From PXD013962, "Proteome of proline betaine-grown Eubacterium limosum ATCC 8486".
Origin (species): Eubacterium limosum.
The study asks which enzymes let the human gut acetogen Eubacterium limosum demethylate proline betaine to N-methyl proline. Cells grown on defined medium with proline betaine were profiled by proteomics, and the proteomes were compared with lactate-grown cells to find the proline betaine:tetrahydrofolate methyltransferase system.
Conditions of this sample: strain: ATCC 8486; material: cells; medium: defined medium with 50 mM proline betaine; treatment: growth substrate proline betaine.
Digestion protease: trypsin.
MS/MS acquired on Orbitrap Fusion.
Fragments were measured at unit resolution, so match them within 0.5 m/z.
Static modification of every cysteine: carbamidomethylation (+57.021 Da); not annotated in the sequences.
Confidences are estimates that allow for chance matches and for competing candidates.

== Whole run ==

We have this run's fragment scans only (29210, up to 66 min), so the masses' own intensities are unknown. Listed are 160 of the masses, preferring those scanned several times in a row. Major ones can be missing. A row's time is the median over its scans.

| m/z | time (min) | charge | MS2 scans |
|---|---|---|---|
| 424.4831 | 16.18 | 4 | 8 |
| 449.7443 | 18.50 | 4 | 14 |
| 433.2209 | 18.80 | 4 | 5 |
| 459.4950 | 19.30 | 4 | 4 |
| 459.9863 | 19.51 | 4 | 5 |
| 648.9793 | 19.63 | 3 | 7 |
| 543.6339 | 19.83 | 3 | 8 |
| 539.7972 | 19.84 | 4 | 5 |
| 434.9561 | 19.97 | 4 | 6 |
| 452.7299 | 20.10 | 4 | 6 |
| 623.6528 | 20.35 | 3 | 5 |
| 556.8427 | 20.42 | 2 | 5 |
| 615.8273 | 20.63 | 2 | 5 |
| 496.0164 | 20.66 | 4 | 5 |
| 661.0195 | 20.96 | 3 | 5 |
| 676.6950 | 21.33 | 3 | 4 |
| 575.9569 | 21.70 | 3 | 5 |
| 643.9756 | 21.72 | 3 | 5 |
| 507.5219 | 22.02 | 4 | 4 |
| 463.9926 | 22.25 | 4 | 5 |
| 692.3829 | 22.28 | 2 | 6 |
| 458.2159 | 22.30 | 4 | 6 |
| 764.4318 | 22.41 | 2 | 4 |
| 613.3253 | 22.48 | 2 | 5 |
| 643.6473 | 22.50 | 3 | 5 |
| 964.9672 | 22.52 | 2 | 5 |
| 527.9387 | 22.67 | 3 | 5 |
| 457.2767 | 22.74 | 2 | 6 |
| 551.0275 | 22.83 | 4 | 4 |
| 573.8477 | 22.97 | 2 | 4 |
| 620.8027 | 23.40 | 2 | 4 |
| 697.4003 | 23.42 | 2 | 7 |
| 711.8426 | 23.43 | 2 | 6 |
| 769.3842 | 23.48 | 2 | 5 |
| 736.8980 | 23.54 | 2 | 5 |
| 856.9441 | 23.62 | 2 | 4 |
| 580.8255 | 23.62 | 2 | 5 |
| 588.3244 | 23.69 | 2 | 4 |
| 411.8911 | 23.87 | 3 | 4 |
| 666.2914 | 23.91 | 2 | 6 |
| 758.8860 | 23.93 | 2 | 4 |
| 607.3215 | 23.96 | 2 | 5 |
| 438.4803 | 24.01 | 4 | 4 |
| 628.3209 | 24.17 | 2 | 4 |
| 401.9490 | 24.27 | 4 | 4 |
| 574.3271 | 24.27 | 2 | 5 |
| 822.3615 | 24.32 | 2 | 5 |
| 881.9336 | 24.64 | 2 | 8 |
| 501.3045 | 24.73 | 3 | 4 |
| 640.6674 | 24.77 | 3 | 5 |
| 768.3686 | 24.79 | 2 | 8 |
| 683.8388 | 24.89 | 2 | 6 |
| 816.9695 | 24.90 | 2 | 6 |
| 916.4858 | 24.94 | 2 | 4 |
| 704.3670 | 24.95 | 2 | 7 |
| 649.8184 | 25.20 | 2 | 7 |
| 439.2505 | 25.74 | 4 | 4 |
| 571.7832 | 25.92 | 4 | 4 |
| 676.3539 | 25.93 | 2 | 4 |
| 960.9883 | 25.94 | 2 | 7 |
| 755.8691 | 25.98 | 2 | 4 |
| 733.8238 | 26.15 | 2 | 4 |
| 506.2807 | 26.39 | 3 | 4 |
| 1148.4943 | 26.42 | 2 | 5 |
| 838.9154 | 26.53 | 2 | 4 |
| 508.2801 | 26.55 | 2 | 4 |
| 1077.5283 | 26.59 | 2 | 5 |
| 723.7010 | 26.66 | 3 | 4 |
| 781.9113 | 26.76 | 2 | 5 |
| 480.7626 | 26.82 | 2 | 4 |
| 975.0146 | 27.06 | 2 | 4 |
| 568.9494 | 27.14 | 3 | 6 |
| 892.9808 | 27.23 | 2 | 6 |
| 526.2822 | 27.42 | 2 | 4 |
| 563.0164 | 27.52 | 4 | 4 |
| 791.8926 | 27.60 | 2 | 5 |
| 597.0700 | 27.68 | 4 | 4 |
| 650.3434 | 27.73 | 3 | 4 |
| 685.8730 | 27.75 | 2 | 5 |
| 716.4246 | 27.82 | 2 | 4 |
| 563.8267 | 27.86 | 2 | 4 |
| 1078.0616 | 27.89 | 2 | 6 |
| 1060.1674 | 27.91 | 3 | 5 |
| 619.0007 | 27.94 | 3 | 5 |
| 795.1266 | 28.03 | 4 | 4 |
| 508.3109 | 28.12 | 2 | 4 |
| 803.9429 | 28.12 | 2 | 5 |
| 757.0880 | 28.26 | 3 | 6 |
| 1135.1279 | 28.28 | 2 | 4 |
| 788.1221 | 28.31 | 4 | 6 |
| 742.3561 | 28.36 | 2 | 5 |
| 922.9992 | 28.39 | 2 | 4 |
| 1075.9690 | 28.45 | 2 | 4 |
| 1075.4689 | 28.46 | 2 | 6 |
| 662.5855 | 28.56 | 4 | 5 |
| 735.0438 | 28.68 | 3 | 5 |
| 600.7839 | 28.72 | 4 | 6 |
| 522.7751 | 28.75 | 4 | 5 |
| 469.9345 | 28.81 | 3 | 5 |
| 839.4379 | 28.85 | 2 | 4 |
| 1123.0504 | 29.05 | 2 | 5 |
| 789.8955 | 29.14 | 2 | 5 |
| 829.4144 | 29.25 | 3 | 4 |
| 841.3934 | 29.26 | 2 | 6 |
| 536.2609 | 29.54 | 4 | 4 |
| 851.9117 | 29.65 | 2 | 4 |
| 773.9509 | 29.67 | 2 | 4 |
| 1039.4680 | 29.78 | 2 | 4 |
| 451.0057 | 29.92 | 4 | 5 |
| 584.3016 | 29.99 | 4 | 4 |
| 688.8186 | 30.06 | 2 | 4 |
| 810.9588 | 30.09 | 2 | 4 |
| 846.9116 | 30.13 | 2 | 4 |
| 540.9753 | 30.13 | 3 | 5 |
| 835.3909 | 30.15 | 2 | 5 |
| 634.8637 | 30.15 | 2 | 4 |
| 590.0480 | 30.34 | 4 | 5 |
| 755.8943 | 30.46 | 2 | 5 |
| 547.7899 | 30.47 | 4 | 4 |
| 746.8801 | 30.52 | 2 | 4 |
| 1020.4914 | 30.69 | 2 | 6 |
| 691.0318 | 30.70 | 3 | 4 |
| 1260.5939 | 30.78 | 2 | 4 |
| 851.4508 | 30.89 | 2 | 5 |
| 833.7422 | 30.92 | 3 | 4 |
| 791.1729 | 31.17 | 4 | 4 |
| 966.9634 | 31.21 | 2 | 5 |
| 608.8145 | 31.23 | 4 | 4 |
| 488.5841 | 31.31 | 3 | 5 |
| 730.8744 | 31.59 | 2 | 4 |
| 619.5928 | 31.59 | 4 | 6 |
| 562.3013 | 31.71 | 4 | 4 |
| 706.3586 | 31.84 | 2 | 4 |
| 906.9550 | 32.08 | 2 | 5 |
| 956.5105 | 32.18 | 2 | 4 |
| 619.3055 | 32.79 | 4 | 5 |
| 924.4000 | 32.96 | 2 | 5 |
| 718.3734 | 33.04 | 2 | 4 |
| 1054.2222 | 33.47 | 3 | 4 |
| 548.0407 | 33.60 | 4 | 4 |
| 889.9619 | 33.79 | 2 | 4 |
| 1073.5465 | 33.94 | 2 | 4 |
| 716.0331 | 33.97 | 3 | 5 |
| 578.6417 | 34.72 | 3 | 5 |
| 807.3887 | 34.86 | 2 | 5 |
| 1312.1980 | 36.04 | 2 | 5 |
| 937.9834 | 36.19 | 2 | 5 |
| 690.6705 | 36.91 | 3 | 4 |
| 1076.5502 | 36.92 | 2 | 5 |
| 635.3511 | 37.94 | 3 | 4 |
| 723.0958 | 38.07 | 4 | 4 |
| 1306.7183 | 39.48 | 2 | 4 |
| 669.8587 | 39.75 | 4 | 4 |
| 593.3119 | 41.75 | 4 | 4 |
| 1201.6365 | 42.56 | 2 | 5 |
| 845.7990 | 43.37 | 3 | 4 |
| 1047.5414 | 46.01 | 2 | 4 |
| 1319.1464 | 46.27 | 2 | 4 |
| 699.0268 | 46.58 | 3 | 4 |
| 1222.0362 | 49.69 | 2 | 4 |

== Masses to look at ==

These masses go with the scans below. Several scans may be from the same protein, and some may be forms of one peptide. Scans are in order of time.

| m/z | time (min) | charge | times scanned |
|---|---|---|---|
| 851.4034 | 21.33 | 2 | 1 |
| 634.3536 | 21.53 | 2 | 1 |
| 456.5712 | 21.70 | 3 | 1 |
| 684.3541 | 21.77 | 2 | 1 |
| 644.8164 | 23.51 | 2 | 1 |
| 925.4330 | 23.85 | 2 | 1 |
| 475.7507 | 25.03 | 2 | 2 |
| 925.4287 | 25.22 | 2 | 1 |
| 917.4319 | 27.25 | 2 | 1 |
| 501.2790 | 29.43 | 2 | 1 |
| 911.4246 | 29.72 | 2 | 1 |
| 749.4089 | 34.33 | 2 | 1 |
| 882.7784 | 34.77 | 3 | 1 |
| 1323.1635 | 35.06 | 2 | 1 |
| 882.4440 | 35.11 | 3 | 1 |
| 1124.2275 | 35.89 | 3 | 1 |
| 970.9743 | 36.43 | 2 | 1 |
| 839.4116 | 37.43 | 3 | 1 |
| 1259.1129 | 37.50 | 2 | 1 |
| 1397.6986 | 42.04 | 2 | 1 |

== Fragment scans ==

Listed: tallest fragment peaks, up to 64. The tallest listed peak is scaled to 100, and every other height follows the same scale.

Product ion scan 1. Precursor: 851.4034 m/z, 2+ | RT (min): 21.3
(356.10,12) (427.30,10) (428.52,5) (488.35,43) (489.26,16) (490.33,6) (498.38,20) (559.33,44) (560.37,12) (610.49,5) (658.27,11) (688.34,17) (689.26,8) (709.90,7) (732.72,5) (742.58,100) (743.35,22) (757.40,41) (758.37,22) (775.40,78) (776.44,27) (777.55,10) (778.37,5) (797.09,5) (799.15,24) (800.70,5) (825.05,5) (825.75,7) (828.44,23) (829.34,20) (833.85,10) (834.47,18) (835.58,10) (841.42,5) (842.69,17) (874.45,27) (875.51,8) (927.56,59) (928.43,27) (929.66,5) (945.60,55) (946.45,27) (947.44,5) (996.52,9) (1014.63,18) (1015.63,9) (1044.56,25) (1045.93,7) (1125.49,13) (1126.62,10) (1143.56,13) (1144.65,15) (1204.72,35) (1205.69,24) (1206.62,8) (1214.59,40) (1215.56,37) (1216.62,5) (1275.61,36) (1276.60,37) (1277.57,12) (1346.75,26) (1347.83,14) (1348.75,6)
Assigned peaks:
- y4, 488.35
- y5, 559.33
- y6, 688.34
- y7, 775.40
- y8, 874.45
- y9, 945.60
- y10, 1044.56
- y11, 1204.72
- y12, 1275.61
- y13, 1346.75
- y14++, 742.58
- b3, 356.10
- b4, 427.30
- b5, 498.38
- b6, 658.27
- b7, 757.40
- b8, 828.44
- b9, 927.56
- b10, 1014.63
- b11, 1143.56
- b12, 1214.59
- b10-H2O, 996.52
- b11-H2O, 1125.49
- parent-H2O++, 842.69
- y4 iso1, 489.26
- y5 iso1, 560.37
- y6 iso1, 689.26
- y7 iso1, 776.44
- y8 iso1, 875.51
- b9 iso1, 928.43
- y9 iso1, 946.45
- b10 iso1, 1015.63
- b11-H2O iso1, 1126.62
- y11 iso1, 1205.69
- b12 iso1, 1215.56
- y13 iso1, 1347.83
Ranked matches: {"FAHAACVAVSEAPSER": "very strong"}
Protein: Chromosomal replication initiator protein DnaA (dnaA, A0AAC9W253)

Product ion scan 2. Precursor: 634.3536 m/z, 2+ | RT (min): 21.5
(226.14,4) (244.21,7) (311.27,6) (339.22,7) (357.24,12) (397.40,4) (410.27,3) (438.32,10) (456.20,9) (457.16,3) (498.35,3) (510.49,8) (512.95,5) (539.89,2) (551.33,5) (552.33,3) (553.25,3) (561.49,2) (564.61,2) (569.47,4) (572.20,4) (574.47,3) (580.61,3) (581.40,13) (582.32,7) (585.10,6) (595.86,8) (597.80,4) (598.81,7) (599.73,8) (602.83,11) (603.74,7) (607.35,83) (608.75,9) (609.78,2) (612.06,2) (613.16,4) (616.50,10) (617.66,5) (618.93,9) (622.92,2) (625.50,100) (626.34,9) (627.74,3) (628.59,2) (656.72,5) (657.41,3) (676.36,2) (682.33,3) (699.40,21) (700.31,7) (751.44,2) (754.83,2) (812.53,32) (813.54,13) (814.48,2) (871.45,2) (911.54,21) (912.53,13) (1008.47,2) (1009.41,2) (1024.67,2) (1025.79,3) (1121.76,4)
Assigned peaks:
- y3, 397.40
- y4, 498.35
- y6, 699.40
- y7, 812.53
- y8, 911.54
- y9, 1024.67
- y9++, 512.95
- b2, 244.21
- b3, 357.24
- b4, 456.20
- b5, 569.47
- b8, 871.45
- b9, 1008.47
- y6-NH3, 682.33
- b2-H2O, 226.14
- b3-H2O, 339.22
- b4-H2O, 438.32
- b5-H2O, 551.33
- parent-H2O++, 625.50
- b4 iso1, 457.16
- y6 iso1, 700.31
- y7 iso1, 813.54
- y8 iso1, 912.53
Ranked matches: {"ENIVINSTHIK": "very strong"}
Protein: Chromosomal replication initiator protein DnaA (dnaA, A0AAC9W253)

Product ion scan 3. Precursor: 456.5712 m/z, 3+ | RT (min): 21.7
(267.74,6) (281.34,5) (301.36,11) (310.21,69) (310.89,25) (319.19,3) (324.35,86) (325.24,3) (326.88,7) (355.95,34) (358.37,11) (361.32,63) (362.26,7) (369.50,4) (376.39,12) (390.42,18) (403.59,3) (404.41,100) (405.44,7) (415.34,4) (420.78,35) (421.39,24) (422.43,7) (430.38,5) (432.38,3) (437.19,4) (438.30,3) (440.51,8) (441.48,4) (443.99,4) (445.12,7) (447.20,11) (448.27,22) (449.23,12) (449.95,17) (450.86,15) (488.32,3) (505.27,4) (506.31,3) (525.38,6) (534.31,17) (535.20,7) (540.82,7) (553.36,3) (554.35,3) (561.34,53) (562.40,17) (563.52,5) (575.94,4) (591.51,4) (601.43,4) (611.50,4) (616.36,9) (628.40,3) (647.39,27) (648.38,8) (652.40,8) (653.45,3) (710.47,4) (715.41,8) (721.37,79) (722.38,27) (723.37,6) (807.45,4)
Assigned peaks:
- y3, 319.19
- y4, 448.27
- y5, 561.34
- y6, 721.37
- y6++, 361.32
- b4, 437.19
- b5, 534.31
- b6, 647.39
- b6++, 324.35
- b7, 807.45
- b7++, 404.41
- b5 iso1, 535.20
- y5 iso1, 562.40
- b6 iso1, 648.38
- y6 iso1, 722.38
Ranked matches: {"LHGEPICLETAK": "very strong"}
Protein: Chromosomal replication initiator protein DnaA (dnaA, A0AAC9W253)

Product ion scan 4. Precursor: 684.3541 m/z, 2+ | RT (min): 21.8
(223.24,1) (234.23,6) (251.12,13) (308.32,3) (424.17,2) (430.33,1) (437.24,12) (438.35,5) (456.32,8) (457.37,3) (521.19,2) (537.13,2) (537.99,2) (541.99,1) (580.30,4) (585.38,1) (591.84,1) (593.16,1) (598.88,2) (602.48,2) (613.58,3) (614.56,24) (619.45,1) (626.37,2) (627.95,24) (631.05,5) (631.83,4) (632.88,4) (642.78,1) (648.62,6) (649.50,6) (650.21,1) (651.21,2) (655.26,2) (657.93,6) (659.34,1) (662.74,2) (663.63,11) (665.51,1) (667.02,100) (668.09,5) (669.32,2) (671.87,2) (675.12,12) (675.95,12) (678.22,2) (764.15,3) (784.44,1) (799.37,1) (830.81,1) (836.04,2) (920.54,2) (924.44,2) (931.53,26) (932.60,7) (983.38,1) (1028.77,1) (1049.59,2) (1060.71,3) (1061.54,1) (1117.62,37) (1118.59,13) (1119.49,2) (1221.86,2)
Assigned peaks:
- y8, 931.53
- y9, 1060.71
- y10, 1117.62
- y11++, 627.95
- b2, 251.12
- b3, 308.32
- b4, 437.24
- b11, 1221.86
- parent-H2O++, 675.12
- b4 iso1, 438.35
- y8 iso1, 932.60
- y9 iso1, 1061.54
- y10 iso1, 1118.59
Ranked matches: {"LHGEPICLETAK": "very strong"}
Protein: Chromosomal replication initiator protein DnaA (dnaA, A0AAC9W253)

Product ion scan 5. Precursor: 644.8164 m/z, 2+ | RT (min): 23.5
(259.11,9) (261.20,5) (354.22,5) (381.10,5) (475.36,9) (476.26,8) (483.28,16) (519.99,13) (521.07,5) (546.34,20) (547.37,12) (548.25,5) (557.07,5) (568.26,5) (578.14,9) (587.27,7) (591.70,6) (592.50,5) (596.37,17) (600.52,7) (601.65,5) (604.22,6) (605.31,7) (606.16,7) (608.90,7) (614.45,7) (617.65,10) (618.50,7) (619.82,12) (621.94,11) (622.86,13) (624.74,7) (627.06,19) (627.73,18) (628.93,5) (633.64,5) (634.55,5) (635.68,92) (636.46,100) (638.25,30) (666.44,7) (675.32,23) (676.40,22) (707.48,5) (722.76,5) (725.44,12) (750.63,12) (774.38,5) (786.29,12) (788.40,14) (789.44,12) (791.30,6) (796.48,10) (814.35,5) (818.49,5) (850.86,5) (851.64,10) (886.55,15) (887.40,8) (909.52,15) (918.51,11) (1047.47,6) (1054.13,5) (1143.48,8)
Assigned peaks:
- y6, 675.32
- y7, 788.40
- b5, 614.45
- y2-NH3, 259.11
- b3-H2O, 354.22
- b4-H2O, 483.28
- b5-H2O, 596.37
- b6-NH3, 725.44
- b7-NH3, 796.48
- parent-H2O++, 635.68
Ranked matches: {"EIEELQAEAEK": "strong"}
Protein: Uncharacterized protein (ELLFYP34_01016, A0A6N3H920)

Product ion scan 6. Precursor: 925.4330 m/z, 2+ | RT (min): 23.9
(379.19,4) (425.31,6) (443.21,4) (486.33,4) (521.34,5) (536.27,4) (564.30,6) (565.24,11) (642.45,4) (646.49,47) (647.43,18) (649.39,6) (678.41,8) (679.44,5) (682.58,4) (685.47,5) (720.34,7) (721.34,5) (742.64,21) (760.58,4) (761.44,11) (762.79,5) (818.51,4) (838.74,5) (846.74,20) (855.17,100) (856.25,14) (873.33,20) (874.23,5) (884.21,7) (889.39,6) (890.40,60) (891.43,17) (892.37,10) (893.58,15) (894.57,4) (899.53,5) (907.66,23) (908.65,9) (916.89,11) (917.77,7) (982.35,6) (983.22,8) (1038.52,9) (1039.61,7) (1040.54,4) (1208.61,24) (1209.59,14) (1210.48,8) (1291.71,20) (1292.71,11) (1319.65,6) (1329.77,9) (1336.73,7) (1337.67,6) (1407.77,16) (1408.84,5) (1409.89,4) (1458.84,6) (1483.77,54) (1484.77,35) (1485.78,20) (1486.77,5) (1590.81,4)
Assigned peaks:
- y4, 521.34
- y5, 649.39
- y6, 720.34
- y8, 891.43
- y9, 1038.52
- y11, 1208.61
- y12, 1336.73
- y13, 1407.77
- y17++, 846.74
- b6, 443.21
- b8, 642.45
- b15, 1329.77
- b16, 1458.84
- y12-NH3, 1319.65
- b6-H2O, 425.31
- a7, 486.33
- y8 iso1, 892.37
- y9 iso1, 1039.61
- y11 iso1, 1209.59
- y12 iso1, 1337.67
- y13 iso1, 1408.84
Ranked matches: {"SAGGGIAQGLM[Oxidation]GNAQEMNK": "very strong"}
Protein: Bacterial Pleckstrin homology domain-containing protein (B2M23_00195, A0AAC9QY25)

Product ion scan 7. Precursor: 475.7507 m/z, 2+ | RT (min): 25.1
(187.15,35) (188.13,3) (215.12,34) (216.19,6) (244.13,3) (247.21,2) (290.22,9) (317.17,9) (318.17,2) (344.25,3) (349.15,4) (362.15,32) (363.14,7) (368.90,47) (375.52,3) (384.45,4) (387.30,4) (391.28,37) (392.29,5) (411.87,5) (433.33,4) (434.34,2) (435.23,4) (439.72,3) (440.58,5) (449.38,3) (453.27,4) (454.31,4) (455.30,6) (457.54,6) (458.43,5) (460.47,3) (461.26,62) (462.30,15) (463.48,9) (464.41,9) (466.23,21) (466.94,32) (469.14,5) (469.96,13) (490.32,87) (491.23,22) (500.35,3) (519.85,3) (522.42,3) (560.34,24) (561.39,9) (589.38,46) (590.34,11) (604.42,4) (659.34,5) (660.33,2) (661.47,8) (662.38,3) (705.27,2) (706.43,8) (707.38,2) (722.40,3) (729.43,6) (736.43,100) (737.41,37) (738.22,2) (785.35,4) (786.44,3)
Assigned peaks:
- y2, 290.22
- y3, 391.28
- y4, 490.32
- y5, 589.38
- y6, 736.43
- y6++, 368.90
- b2, 215.12
- b3, 362.15
- b4, 461.26
- b5, 560.34
- b6, 661.47
- b3-H2O, 344.25
- a2, 187.15
- a4, 433.33
- parent-H2O++, 466.94
- b3 iso1, 363.14
- y3 iso1, 392.29
- b4 iso1, 462.30
- y4 iso1, 491.23
- b5 iso1, 561.39
- y5 iso1, 590.34
- b6 iso1, 662.38
- y6 iso1, 737.41
Ranked matches: {"DVFVVTDR": "very strong"}
Protein: Bacterial Pleckstrin homology domain-containing protein (B2M23_00195, A0AAC9QY25)

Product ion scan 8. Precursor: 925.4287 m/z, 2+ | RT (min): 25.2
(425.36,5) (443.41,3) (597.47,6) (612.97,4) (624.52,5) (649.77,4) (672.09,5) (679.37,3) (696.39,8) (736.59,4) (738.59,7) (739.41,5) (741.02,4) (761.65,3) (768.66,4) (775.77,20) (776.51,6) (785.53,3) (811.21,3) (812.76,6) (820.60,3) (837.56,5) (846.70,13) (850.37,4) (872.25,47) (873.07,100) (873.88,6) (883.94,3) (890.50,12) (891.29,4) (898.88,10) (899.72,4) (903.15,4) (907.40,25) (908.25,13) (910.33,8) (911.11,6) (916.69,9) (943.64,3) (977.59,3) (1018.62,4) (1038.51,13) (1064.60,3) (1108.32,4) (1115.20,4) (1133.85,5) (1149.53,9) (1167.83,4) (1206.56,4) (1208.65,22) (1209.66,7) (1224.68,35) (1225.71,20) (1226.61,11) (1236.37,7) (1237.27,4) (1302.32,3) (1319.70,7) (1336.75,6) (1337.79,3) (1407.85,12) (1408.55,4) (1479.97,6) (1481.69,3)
Same precursor as scan 6. A modification may sit on another residue here, which would move the fragments between the two sites. The peaks in common include that scan's b6, y9, y11, y12, y13 and y17++.
Assigned peaks:
- y6, 736.59
- y7, 850.37
- y8, 907.40
- y9, 1038.51
- y11, 1208.65
- y12, 1336.75
- y13, 1407.85
- y17++, 846.70
- b6, 443.41
- b11, 943.64
- y8-NH3, 890.50
- y12-NH3, 1319.70
- y18-H2O++, 873.07
- b6-H2O, 425.36
- b8-H2O, 624.52
- parent-H2O++, 916.69
- y8 iso1, 908.25
- y11 iso1, 1209.66
- y12 iso1, 1337.79
Ranked matches: {"SAGGGIAQGLMGNAQEM[Oxidation]NK": "strong"}
Protein: Bacterial Pleckstrin homology domain-containing protein (B2M23_00195, A0AAC9QY25)

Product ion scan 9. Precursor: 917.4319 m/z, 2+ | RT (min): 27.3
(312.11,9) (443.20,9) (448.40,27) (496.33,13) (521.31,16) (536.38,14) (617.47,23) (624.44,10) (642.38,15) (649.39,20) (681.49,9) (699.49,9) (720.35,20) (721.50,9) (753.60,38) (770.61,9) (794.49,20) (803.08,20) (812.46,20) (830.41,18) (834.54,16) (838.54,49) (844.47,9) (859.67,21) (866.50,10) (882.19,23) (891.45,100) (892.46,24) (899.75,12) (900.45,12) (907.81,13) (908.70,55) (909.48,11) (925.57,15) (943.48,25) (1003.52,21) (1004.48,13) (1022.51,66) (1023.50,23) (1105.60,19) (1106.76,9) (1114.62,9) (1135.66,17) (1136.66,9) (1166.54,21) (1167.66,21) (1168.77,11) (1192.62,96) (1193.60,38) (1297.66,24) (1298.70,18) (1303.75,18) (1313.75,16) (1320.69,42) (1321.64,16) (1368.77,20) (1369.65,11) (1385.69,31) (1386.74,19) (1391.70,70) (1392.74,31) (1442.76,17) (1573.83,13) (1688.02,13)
Compared with scan 8, this peptide measures about 15.99 Da lighter. The peaks in common include that scan's b6 and b11. Moved by the same mass: that scan's y6 to 720.35, y7 to 834.54, y8 to 891.45, y9 to 1022.51, y11 to 1192.62.
Assigned peaks:
- y4, 521.31
- y5, 649.39
- y6, 720.35
- y7, 834.54
- y8, 891.45
- y9, 1022.51
- y10, 1135.66
- y11, 1192.62
- y12, 1320.69
- y13, 1391.70
- y17++, 838.54
- b6, 443.20
- b8, 642.38
- b9, 699.49
- b10, 812.46
- b11, 943.48
- b13, 1114.62
- b15, 1313.75
- b16, 1442.76
- b17, 1573.83
- b5-H2O, 312.11
- b7-H2O, 496.33
- b8-H2O, 624.44
- b10-H2O, 794.49
- b11-H2O, 925.57
- b14-H2O, 1167.66
- parent-H2O++, 908.70
- y6 iso1, 721.50
- y8 iso1, 892.46
- y9 iso1, 1023.50
- y10 iso1, 1136.66
- b14-H2O iso1, 1168.77
- y11 iso1, 1193.60
- y12 iso1, 1321.64
- y13 iso1, 1392.74
Ranked matches: {"SAGGGIAQGLMGNAQEMNK": "very strong"}
Protein: Bacterial Pleckstrin homology domain-containing protein (B2M23_00195, A0AAC9QY25)

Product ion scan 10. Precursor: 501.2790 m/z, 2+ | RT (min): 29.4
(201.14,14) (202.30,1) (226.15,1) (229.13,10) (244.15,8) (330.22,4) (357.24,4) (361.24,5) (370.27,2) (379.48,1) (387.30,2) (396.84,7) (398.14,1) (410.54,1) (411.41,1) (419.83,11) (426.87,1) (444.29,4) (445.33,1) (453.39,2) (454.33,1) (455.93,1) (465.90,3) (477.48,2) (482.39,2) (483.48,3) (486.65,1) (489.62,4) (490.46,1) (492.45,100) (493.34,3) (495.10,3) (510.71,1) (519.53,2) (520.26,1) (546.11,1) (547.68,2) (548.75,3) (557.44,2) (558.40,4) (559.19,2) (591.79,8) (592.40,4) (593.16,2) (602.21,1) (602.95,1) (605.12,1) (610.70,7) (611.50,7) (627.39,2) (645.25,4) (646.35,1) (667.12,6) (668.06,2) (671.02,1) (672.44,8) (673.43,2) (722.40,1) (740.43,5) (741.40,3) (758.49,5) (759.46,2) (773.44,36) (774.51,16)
Assigned peaks:
- y2, 244.15
- y3, 357.24
- y4, 444.29
- y5, 557.44
- y6, 672.44
- y7, 773.44
- b2, 229.13
- b3, 330.22
- b5, 558.40
- b6, 645.25
- b7, 758.49
- b6-H2O, 627.39
- b7-H2O, 740.43
- a2, 201.14
- parent-H2O++, 492.45
- y4 iso1, 445.33
- b6 iso1, 646.35
- y6 iso1, 673.43
- b7-H2O iso1, 741.40
- b7 iso1, 759.46
- y7 iso1, 774.51
Ranked matches: {"DLTDLSLPK": "very strong"}
Protein: Chromosomal replication initiator protein DnaA (dnaA, A0AAC9W253)

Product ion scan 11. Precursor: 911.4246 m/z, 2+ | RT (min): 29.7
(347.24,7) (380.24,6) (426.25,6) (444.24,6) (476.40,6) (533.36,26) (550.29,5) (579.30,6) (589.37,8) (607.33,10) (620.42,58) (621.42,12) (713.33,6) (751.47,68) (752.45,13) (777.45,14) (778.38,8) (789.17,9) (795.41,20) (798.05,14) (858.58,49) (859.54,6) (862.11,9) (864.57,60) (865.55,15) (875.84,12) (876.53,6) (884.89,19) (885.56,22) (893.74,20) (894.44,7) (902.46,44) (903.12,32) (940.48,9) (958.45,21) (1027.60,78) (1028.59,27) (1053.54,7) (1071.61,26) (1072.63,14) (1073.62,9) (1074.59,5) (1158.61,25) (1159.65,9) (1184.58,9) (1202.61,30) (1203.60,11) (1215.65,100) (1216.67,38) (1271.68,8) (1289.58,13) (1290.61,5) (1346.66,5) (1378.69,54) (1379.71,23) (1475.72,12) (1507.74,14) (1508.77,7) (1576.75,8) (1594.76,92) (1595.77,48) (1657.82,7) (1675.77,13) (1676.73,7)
Assigned peaks:
- y3, 347.24
- y4, 476.40
- y5, 533.36
- y6, 620.42
- y7, 751.47
- y8, 864.57
- y9, 1027.60
- y10, 1158.61
- y11, 1215.65
- y12, 1378.69
- y13, 1507.74
- y14, 1594.76
- y14++, 798.05
- y15++, 862.11
- b4, 444.24
- b5, 607.33
- b7, 795.41
- b8, 958.45
- b9, 1071.61
- b10, 1202.61
- b11, 1289.58
- b12, 1346.66
- b13, 1475.72
- b15, 1675.77
- b4-H2O, 426.25
- b5-H2O, 589.37
- b7-H2O, 777.45
- b8-H2O, 940.48
- b9-H2O, 1053.54
- b10-H2O, 1184.58
- b11-H2O, 1271.68
- b15-H2O, 1657.82
- a5, 579.30
- parent-H2O++, 902.46
- y6 iso1, 621.42
- y7 iso1, 752.45
- y8 iso1, 865.55
- y9 iso1, 1028.59
- b9 iso1, 1072.63
- y10 iso1, 1159.65
- b10 iso1, 1203.60
- y11 iso1, 1216.67
- b11 iso1, 1290.61
- y12 iso1, 1379.71
- y13 iso1, 1508.77
- y14 iso1, 1595.77
- b15 iso1, 1676.73
Ranked matches: {"VQSEYGMYLMSGETVK": "very strong"}
Protein: Bacterial Pleckstrin homology domain-containing protein (B2M23_00195, A0AAC9QY25)

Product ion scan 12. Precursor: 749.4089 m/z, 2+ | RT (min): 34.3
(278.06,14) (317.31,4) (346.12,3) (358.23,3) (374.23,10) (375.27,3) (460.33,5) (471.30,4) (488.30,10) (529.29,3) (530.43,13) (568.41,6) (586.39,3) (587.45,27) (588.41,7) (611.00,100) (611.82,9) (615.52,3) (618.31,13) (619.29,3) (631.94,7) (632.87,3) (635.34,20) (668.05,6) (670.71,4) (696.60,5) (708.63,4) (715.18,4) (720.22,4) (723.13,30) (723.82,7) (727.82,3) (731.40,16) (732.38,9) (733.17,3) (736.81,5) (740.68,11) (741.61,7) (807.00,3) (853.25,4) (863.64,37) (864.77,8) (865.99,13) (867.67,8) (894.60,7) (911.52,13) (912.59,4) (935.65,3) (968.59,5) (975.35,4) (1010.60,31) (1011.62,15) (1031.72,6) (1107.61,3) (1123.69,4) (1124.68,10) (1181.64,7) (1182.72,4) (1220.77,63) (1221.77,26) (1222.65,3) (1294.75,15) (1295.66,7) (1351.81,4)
Assigned peaks:
- y3, 317.31
- y4, 374.23
- y6, 530.43
- y7, 587.45
- y9, 863.64
- y10, 1010.60
- y11, 1123.69
- y12, 1220.77
- y12++, 611.00
- y13++, 668.05
- b2, 278.06
- b3, 375.27
- b4, 488.30
- b5, 635.34
- b7, 911.52
- b8, 968.59
- b10, 1124.68
- b11, 1181.64
- b12, 1294.75
- b13, 1351.81
- b3-NH3, 358.23
- b4-NH3, 471.30
- b5-NH3, 618.31
- b6-NH3, 731.40
- b7-NH3, 894.60
- b10-NH3, 1107.61
- a4, 460.33
- parent-H2O++, 740.68
- y7 iso1, 588.41
- b5-NH3 iso1, 619.29
- b6-NH3 iso1, 732.38
- y9 iso1, 864.77
- b7 iso1, 912.59
- y10 iso1, 1011.62
- b11 iso1, 1182.72
- y12 iso1, 1221.77
- b12 iso1, 1295.66
Ranked matches: {"YNPLFIYGGVGLGK": "very strong"}
Protein: Chromosomal replication initiator protein DnaA (dnaA, A0AAC9W253)

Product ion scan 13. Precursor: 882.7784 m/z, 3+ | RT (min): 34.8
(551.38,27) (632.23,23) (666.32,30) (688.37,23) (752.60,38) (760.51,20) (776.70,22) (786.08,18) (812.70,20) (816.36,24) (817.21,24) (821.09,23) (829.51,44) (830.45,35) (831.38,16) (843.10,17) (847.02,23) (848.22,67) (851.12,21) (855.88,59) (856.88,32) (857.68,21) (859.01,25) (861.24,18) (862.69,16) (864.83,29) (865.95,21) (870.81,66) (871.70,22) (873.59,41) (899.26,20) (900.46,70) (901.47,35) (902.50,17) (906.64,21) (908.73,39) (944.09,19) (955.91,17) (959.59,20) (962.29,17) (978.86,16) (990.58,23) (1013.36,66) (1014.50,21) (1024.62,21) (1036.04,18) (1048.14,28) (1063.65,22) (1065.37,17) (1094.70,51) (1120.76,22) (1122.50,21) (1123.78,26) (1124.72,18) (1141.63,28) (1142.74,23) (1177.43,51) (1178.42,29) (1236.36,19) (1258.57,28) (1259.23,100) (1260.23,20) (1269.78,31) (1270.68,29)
Assigned peaks:
- y4, 551.38
- y5, 666.32
- y6, 829.51
- y7, 900.46
- y8, 1013.36
- y9, 1141.63
- y10, 1269.78
- y12++, 760.51
- y14++, 899.26
- y15++, 955.91
- y19++, 1177.43
- y20++, 1258.57
- b11++, 688.37
- b12++, 752.60
- b13++, 816.36
- b15++, 908.73
- y7 iso1, 901.47
- y8 iso1, 1014.50
- y9 iso1, 1142.74
- y10 iso1, 1270.68
Ranked matches: {"KYDITNLYNHLQQIAYDNYVR isolated at M+2": "weak", "KYDITNLYN[Deamidated]HLQQIAYDNYVR isolated at M+1": "very weak", "KYDITNLYNHLQ[Deamidated]QIAYDNYVR isolated at M+1": "very weak"}
Protein: Bacterial Pleckstrin homology domain-containing protein (B2M23_00195, A0AAC9QY25)

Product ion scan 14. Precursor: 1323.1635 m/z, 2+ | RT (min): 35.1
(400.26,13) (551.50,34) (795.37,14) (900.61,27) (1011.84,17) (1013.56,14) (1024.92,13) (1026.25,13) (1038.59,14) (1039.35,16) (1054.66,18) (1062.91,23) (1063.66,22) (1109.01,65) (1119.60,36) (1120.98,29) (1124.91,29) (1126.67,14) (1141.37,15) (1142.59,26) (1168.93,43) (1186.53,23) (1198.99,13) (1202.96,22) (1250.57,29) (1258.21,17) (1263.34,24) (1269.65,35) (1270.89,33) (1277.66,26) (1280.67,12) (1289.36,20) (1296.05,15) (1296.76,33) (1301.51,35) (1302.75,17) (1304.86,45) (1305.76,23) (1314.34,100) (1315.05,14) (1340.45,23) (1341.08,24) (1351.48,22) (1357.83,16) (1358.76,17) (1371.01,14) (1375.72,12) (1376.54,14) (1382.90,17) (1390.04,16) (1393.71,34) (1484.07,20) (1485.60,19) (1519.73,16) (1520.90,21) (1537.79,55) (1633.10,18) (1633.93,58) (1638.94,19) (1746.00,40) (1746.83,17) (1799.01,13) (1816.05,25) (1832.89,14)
Assigned peaks:
- y4, 551.50
- y7, 900.61
- y8, 1013.56
- y10, 1269.65
- y11, 1382.90
- y12, 1519.73
- y13, 1633.93
- y18++, 1119.60
- b8, 1011.84
- b11, 1375.72
- b15, 1816.05
- b11-H2O, 1357.83
- b11-NH3, 1358.76
- b15-NH3, 1799.01
Ranked matches: {"KYDITNLYNHLQQIAYDNYVR isolated at M+1": "very strong"}
Protein: Bacterial Pleckstrin homology domain-containing protein (B2M23_00195, A0AAC9QY25)

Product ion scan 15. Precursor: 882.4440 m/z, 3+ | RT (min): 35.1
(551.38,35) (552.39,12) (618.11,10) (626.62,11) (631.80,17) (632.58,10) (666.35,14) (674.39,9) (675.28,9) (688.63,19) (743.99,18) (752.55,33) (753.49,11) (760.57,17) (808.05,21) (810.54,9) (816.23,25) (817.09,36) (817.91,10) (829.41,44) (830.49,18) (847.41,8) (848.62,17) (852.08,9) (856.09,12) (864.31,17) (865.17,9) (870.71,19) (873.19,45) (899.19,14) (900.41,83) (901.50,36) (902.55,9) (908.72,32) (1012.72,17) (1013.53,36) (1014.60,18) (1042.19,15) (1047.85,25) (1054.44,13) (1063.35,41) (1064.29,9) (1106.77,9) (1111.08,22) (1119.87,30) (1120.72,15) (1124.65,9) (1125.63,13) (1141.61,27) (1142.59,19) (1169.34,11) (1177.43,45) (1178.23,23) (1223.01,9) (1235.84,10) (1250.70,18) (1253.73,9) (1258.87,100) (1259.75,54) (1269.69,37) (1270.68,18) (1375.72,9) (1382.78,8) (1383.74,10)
Assigned peaks:
- y4, 551.38
- y5, 666.35
- y6, 829.41
- y7, 900.41
- y8, 1013.53
- y9, 1141.61
- y10, 1269.69
- y11, 1382.78
- y12++, 760.57
- y14++, 899.19
- y16++, 1012.72
- y17++, 1063.35
- y18++, 1119.87
- y19++, 1177.43
- y20++, 1258.87
- b7, 848.62
- b9, 1125.63
- b10++, 631.80
- b11, 1375.72
- b11++, 688.63
- b12++, 752.55
- b14++, 873.19
- b15++, 908.72
- b17++, 1047.85
- b20++, 1235.84
- y4 iso1, 552.39
- y7 iso1, 901.50
- y8 iso1, 1014.60
- y9 iso1, 1142.59
- y10 iso1, 1270.68
Ranked matches: {"KYDITNLYNHLQQIAYDNYVR isolated at M+1": "very strong"}
Protein: Bacterial Pleckstrin homology domain-containing protein (B2M23_00195, A0AAC9QY25)

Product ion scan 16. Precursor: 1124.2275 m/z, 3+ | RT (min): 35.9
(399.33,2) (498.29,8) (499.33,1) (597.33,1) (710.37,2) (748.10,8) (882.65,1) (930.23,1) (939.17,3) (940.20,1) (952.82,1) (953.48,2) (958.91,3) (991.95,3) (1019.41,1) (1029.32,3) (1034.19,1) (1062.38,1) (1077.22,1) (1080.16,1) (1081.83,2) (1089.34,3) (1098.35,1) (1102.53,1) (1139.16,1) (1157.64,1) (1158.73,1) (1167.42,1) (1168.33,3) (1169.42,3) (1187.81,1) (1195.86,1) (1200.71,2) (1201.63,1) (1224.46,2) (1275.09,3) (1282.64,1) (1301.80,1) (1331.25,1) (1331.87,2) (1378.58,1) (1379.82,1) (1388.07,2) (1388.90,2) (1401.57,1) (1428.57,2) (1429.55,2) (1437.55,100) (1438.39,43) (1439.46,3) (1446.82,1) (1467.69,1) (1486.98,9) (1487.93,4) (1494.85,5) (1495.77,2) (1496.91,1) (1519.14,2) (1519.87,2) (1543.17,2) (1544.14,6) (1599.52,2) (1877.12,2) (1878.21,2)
Assigned peaks:
- y5, 710.37
- y12, 1494.85
- y12++, 748.10
- y21++, 1224.46
- y26++, 1486.98
- y26+++, 991.95
- y27++, 1543.17
- y27+++, 1029.32
- b4, 399.33
- b18++, 939.17
- b26++, 1388.07
- y3 or b5, 498.29
- b27++ or y25++, 1437.55
- y12 iso1, 1495.77
Ranked matches: {"DAVLVPLDTIGDEKPEALPDSDQEILVYCR": "very strong"}
Protein: Rhodanese (B2M23_07640, A0AAC9QTJ3)

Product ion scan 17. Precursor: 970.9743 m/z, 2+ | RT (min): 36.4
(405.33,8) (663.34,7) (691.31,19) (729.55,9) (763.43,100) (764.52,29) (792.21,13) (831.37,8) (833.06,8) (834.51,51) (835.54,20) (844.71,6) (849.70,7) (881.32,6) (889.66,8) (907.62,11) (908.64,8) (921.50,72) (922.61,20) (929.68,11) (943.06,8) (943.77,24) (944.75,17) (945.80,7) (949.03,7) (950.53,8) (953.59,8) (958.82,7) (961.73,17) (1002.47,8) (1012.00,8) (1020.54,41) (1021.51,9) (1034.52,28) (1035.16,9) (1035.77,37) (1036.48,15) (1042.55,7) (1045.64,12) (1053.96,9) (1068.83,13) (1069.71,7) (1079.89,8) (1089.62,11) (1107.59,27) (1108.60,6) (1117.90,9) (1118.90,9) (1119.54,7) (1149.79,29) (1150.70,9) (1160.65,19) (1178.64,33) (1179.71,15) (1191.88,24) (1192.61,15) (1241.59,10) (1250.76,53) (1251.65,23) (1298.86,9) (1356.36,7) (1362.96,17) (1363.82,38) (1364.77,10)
Assigned peaks:
- y3, 405.33
- y6, 763.43
- y7, 834.51
- y8, 921.50
- y9, 1034.52
- y11, 1250.76
- y12, 1363.82
- y15++, 833.06
- b6, 691.31
- b8, 907.62
- b9, 1020.54
- b10, 1107.59
- b11, 1178.64
- b9-H2O, 1002.47
- b10-H2O, 1089.62
- b11-H2O, 1160.65
- a6, 663.34
- y6 iso1, 764.52
- y7 iso1, 835.54
- b8 iso1, 908.64
- y8 iso1, 922.61
- b9 iso1, 1021.51
- b10 iso1, 1108.60
- b11 iso1, 1179.71
- y11 iso1, 1251.65
- y12 iso1, 1364.77
Ranked matches: {"FEMGLITDISAPNFETR": "very strong"}
Protein: Chromosomal replication initiator protein DnaA (dnaA, A0AAC9W253)

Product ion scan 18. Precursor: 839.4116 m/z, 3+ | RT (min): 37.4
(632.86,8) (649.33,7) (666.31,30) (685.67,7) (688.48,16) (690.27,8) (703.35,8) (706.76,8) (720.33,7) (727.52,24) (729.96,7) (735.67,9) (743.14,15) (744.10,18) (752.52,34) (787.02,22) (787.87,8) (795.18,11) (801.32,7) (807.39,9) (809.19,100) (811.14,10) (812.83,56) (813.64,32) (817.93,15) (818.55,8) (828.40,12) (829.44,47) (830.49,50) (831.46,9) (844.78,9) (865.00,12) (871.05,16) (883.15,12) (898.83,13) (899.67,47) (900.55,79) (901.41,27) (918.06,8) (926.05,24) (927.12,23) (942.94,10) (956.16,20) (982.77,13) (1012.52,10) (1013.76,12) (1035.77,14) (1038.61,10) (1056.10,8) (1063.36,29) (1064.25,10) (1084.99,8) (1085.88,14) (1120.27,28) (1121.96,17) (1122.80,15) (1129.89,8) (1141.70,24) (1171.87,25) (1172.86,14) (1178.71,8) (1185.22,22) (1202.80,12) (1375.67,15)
Assigned peaks:
- y5, 666.31
- y6, 829.44
- y7, 900.55
- y8, 1013.76
- y9, 1141.70
- y16++, 1012.52
- y17++, 1063.36
- b6, 720.33
- b11, 1375.67
- b11++, 688.48
- b12++, 752.52
- b13++, 809.19
- b14++, 844.78
- b15++, 926.05
- b18++, 1121.96
- b19++, 1171.87
- y5-NH3, 649.33
- y7 iso1, 901.41
Ranked matches: {"YDITNLYNHLQQIAYDNYVR": "very strong"}
Protein: Bacterial Pleckstrin homology domain-containing protein (B2M23_00195, A0AAC9QY25)

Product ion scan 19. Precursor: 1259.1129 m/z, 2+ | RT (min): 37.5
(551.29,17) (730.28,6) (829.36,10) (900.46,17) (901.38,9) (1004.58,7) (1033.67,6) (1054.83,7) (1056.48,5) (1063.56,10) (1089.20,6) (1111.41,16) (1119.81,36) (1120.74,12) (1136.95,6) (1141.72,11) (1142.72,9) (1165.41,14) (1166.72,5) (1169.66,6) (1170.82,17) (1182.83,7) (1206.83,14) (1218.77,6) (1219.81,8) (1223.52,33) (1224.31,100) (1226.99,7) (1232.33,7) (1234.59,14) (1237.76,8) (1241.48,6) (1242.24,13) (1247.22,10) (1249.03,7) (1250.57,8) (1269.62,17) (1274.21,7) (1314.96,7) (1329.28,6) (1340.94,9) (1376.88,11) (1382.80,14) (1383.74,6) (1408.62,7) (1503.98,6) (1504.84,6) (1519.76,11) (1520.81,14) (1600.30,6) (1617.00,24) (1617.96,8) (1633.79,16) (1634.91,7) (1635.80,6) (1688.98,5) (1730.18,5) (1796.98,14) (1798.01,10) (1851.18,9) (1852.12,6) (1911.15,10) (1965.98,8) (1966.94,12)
Assigned peaks:
- y4, 551.29
- y6, 829.36
- y7, 900.46
- y9, 1141.72
- y10, 1269.62
- y11, 1382.80
- y12, 1519.76
- y13, 1633.79
- y14, 1796.98
- y17++, 1063.56
- y18++, 1119.81
- b12, 1504.84
- b14, 1688.98
- b16, 1966.94
- y7 iso1, 901.38
- y9 iso1, 1142.72
- y11 iso1, 1383.74
- y13 iso1, 1634.91
- y14 iso1, 1798.01
Ranked matches: {"YDITN[Deamidated]LYNHLQQIAYDNYVR": "weak", "YDITNLYNHLQQIAYDNYVR isolated at M+1": "very weak", "YDITNLYN[Deamidated]HLQQIAYDNYVR": "very weak"}
Protein: Bacterial Pleckstrin homology domain-containing protein (B2M23_00195, A0AAC9QY25)

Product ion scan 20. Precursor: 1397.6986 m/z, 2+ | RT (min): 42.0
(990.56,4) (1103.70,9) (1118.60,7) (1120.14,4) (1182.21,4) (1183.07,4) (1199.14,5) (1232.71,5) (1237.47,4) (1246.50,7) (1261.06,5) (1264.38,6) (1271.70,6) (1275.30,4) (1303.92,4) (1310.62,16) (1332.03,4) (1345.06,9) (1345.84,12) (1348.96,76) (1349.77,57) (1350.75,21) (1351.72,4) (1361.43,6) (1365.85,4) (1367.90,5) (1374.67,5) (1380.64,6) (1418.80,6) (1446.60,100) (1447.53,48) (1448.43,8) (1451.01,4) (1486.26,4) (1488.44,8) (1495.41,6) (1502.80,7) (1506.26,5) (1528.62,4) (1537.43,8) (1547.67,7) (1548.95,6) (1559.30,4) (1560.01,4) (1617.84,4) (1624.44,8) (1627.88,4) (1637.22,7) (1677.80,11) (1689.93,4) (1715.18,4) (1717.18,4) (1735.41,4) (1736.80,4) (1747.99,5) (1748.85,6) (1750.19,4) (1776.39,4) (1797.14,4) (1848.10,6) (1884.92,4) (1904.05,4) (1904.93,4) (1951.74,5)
Assigned peaks:
- y10, 1118.60
- y12, 1246.50
- y14, 1418.80
- y15, 1547.67
- y19, 1904.05
- b15, 1548.95
- y26-H2O++, 1345.06
- y19 iso1, 1904.93
Ranked matches: {"SIYLDSIVGVEAETAGAGIDDSEITIR": "weak"}
Protein: Bacterial Pleckstrin homology domain-containing protein (B2M23_00195, A0AAC9QY25), if the peptide is right

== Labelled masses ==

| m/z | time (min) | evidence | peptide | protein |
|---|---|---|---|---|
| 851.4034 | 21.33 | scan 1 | FAHAACVAVSEAPSER | dnaA |
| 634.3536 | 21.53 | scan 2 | ENIVINSTHIK | dnaA |
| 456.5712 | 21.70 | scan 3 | LHGEPICLETAK | dnaA |
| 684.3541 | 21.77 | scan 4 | LHGEPICLETAK | dnaA |
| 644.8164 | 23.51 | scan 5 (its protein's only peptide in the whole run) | EIEELQAEAEK | Uncharacterized protein (A0A6N3H920) (rests on one peptide) |
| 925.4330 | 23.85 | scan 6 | SAGGGIAQGLM[Oxidation]GNAQEMNK | Bacterial Pleckstrin homology domain-containing protein (A0AAC9QY25) |
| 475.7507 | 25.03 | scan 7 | DVFVVTDR | Bacterial Pleckstrin homology domain-containing protein (A0AAC9QY25) |
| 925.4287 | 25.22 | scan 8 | SAGGGIAQGLMGNAQEM[Oxidation]NK | Bacterial Pleckstrin homology domain-containing protein (A0AAC9QY25) |
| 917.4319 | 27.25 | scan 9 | SAGGGIAQGLMGNAQEMNK | Bacterial Pleckstrin homology domain-containing protein (A0AAC9QY25) |
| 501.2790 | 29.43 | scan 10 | DLTDLSLPK | dnaA |
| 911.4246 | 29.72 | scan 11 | VQSEYGMYLMSGETVK | Bacterial Pleckstrin homology domain-containing protein (A0AAC9QY25) |
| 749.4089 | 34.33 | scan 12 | YNPLFIYGGVGLGK | dnaA |
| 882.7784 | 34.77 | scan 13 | KYDITNLYNHLQQIAYDNYVR isolated at M+2 (uncertain) | Bacterial Pleckstrin homology domain-containing protein (A0AAC9QY25) |
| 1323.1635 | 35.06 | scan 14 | KYDITNLYNHLQQIAYDNYVR isolated at M+1 | Bacterial Pleckstrin homology domain-containing protein (A0AAC9QY25) |
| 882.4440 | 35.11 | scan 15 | KYDITNLYNHLQQIAYDNYVR isolated at M+1 | Bacterial Pleckstrin homology domain-containing protein (A0AAC9QY25) |
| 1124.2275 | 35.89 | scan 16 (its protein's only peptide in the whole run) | DAVLVPLDTIGDEKPEALPDSDQEILVYCR | Rhodanese (A0AAC9QTJ3) (rests on one peptide) |
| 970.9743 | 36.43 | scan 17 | FEMGLITDISAPNFETR | dnaA |
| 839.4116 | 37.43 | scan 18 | YDITNLYNHLQQIAYDNYVR | Bacterial Pleckstrin homology domain-containing protein (A0AAC9QY25) |
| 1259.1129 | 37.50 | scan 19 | YDITN[Deamidated]LYNHLQQIAYDNYVR (uncertain) | Bacterial Pleckstrin homology domain-containing protein (A0AAC9QY25) |
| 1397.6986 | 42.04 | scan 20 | SIYLDSIVGVEAETAGAGIDDSEITIR (uncertain) | Bacterial Pleckstrin homology domain-containing protein (A0AAC9QY25), if the peptide is right |

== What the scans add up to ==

- Scans 1, 2, 3, 4, 10, 12 and 17: 6 peptides of Chromosomal replication initiator protein DnaA (dnaA, A0AAC9W253). These scans cover residues 129-158, 266-282, 329-340, 351-361 and 397-405 of its 449 residues.
- Scans 6, 7, 8, 9, 11, 13, 14, 15, 18 and 19: 5 peptides of Bacterial Pleckstrin homology domain-containing protein (B2M23_00195, A0AAC9QY25). These scans cover residues 7-25, 28-43, 51-58 and 127-147 of its 150 residues. Scan 20 may belong here too.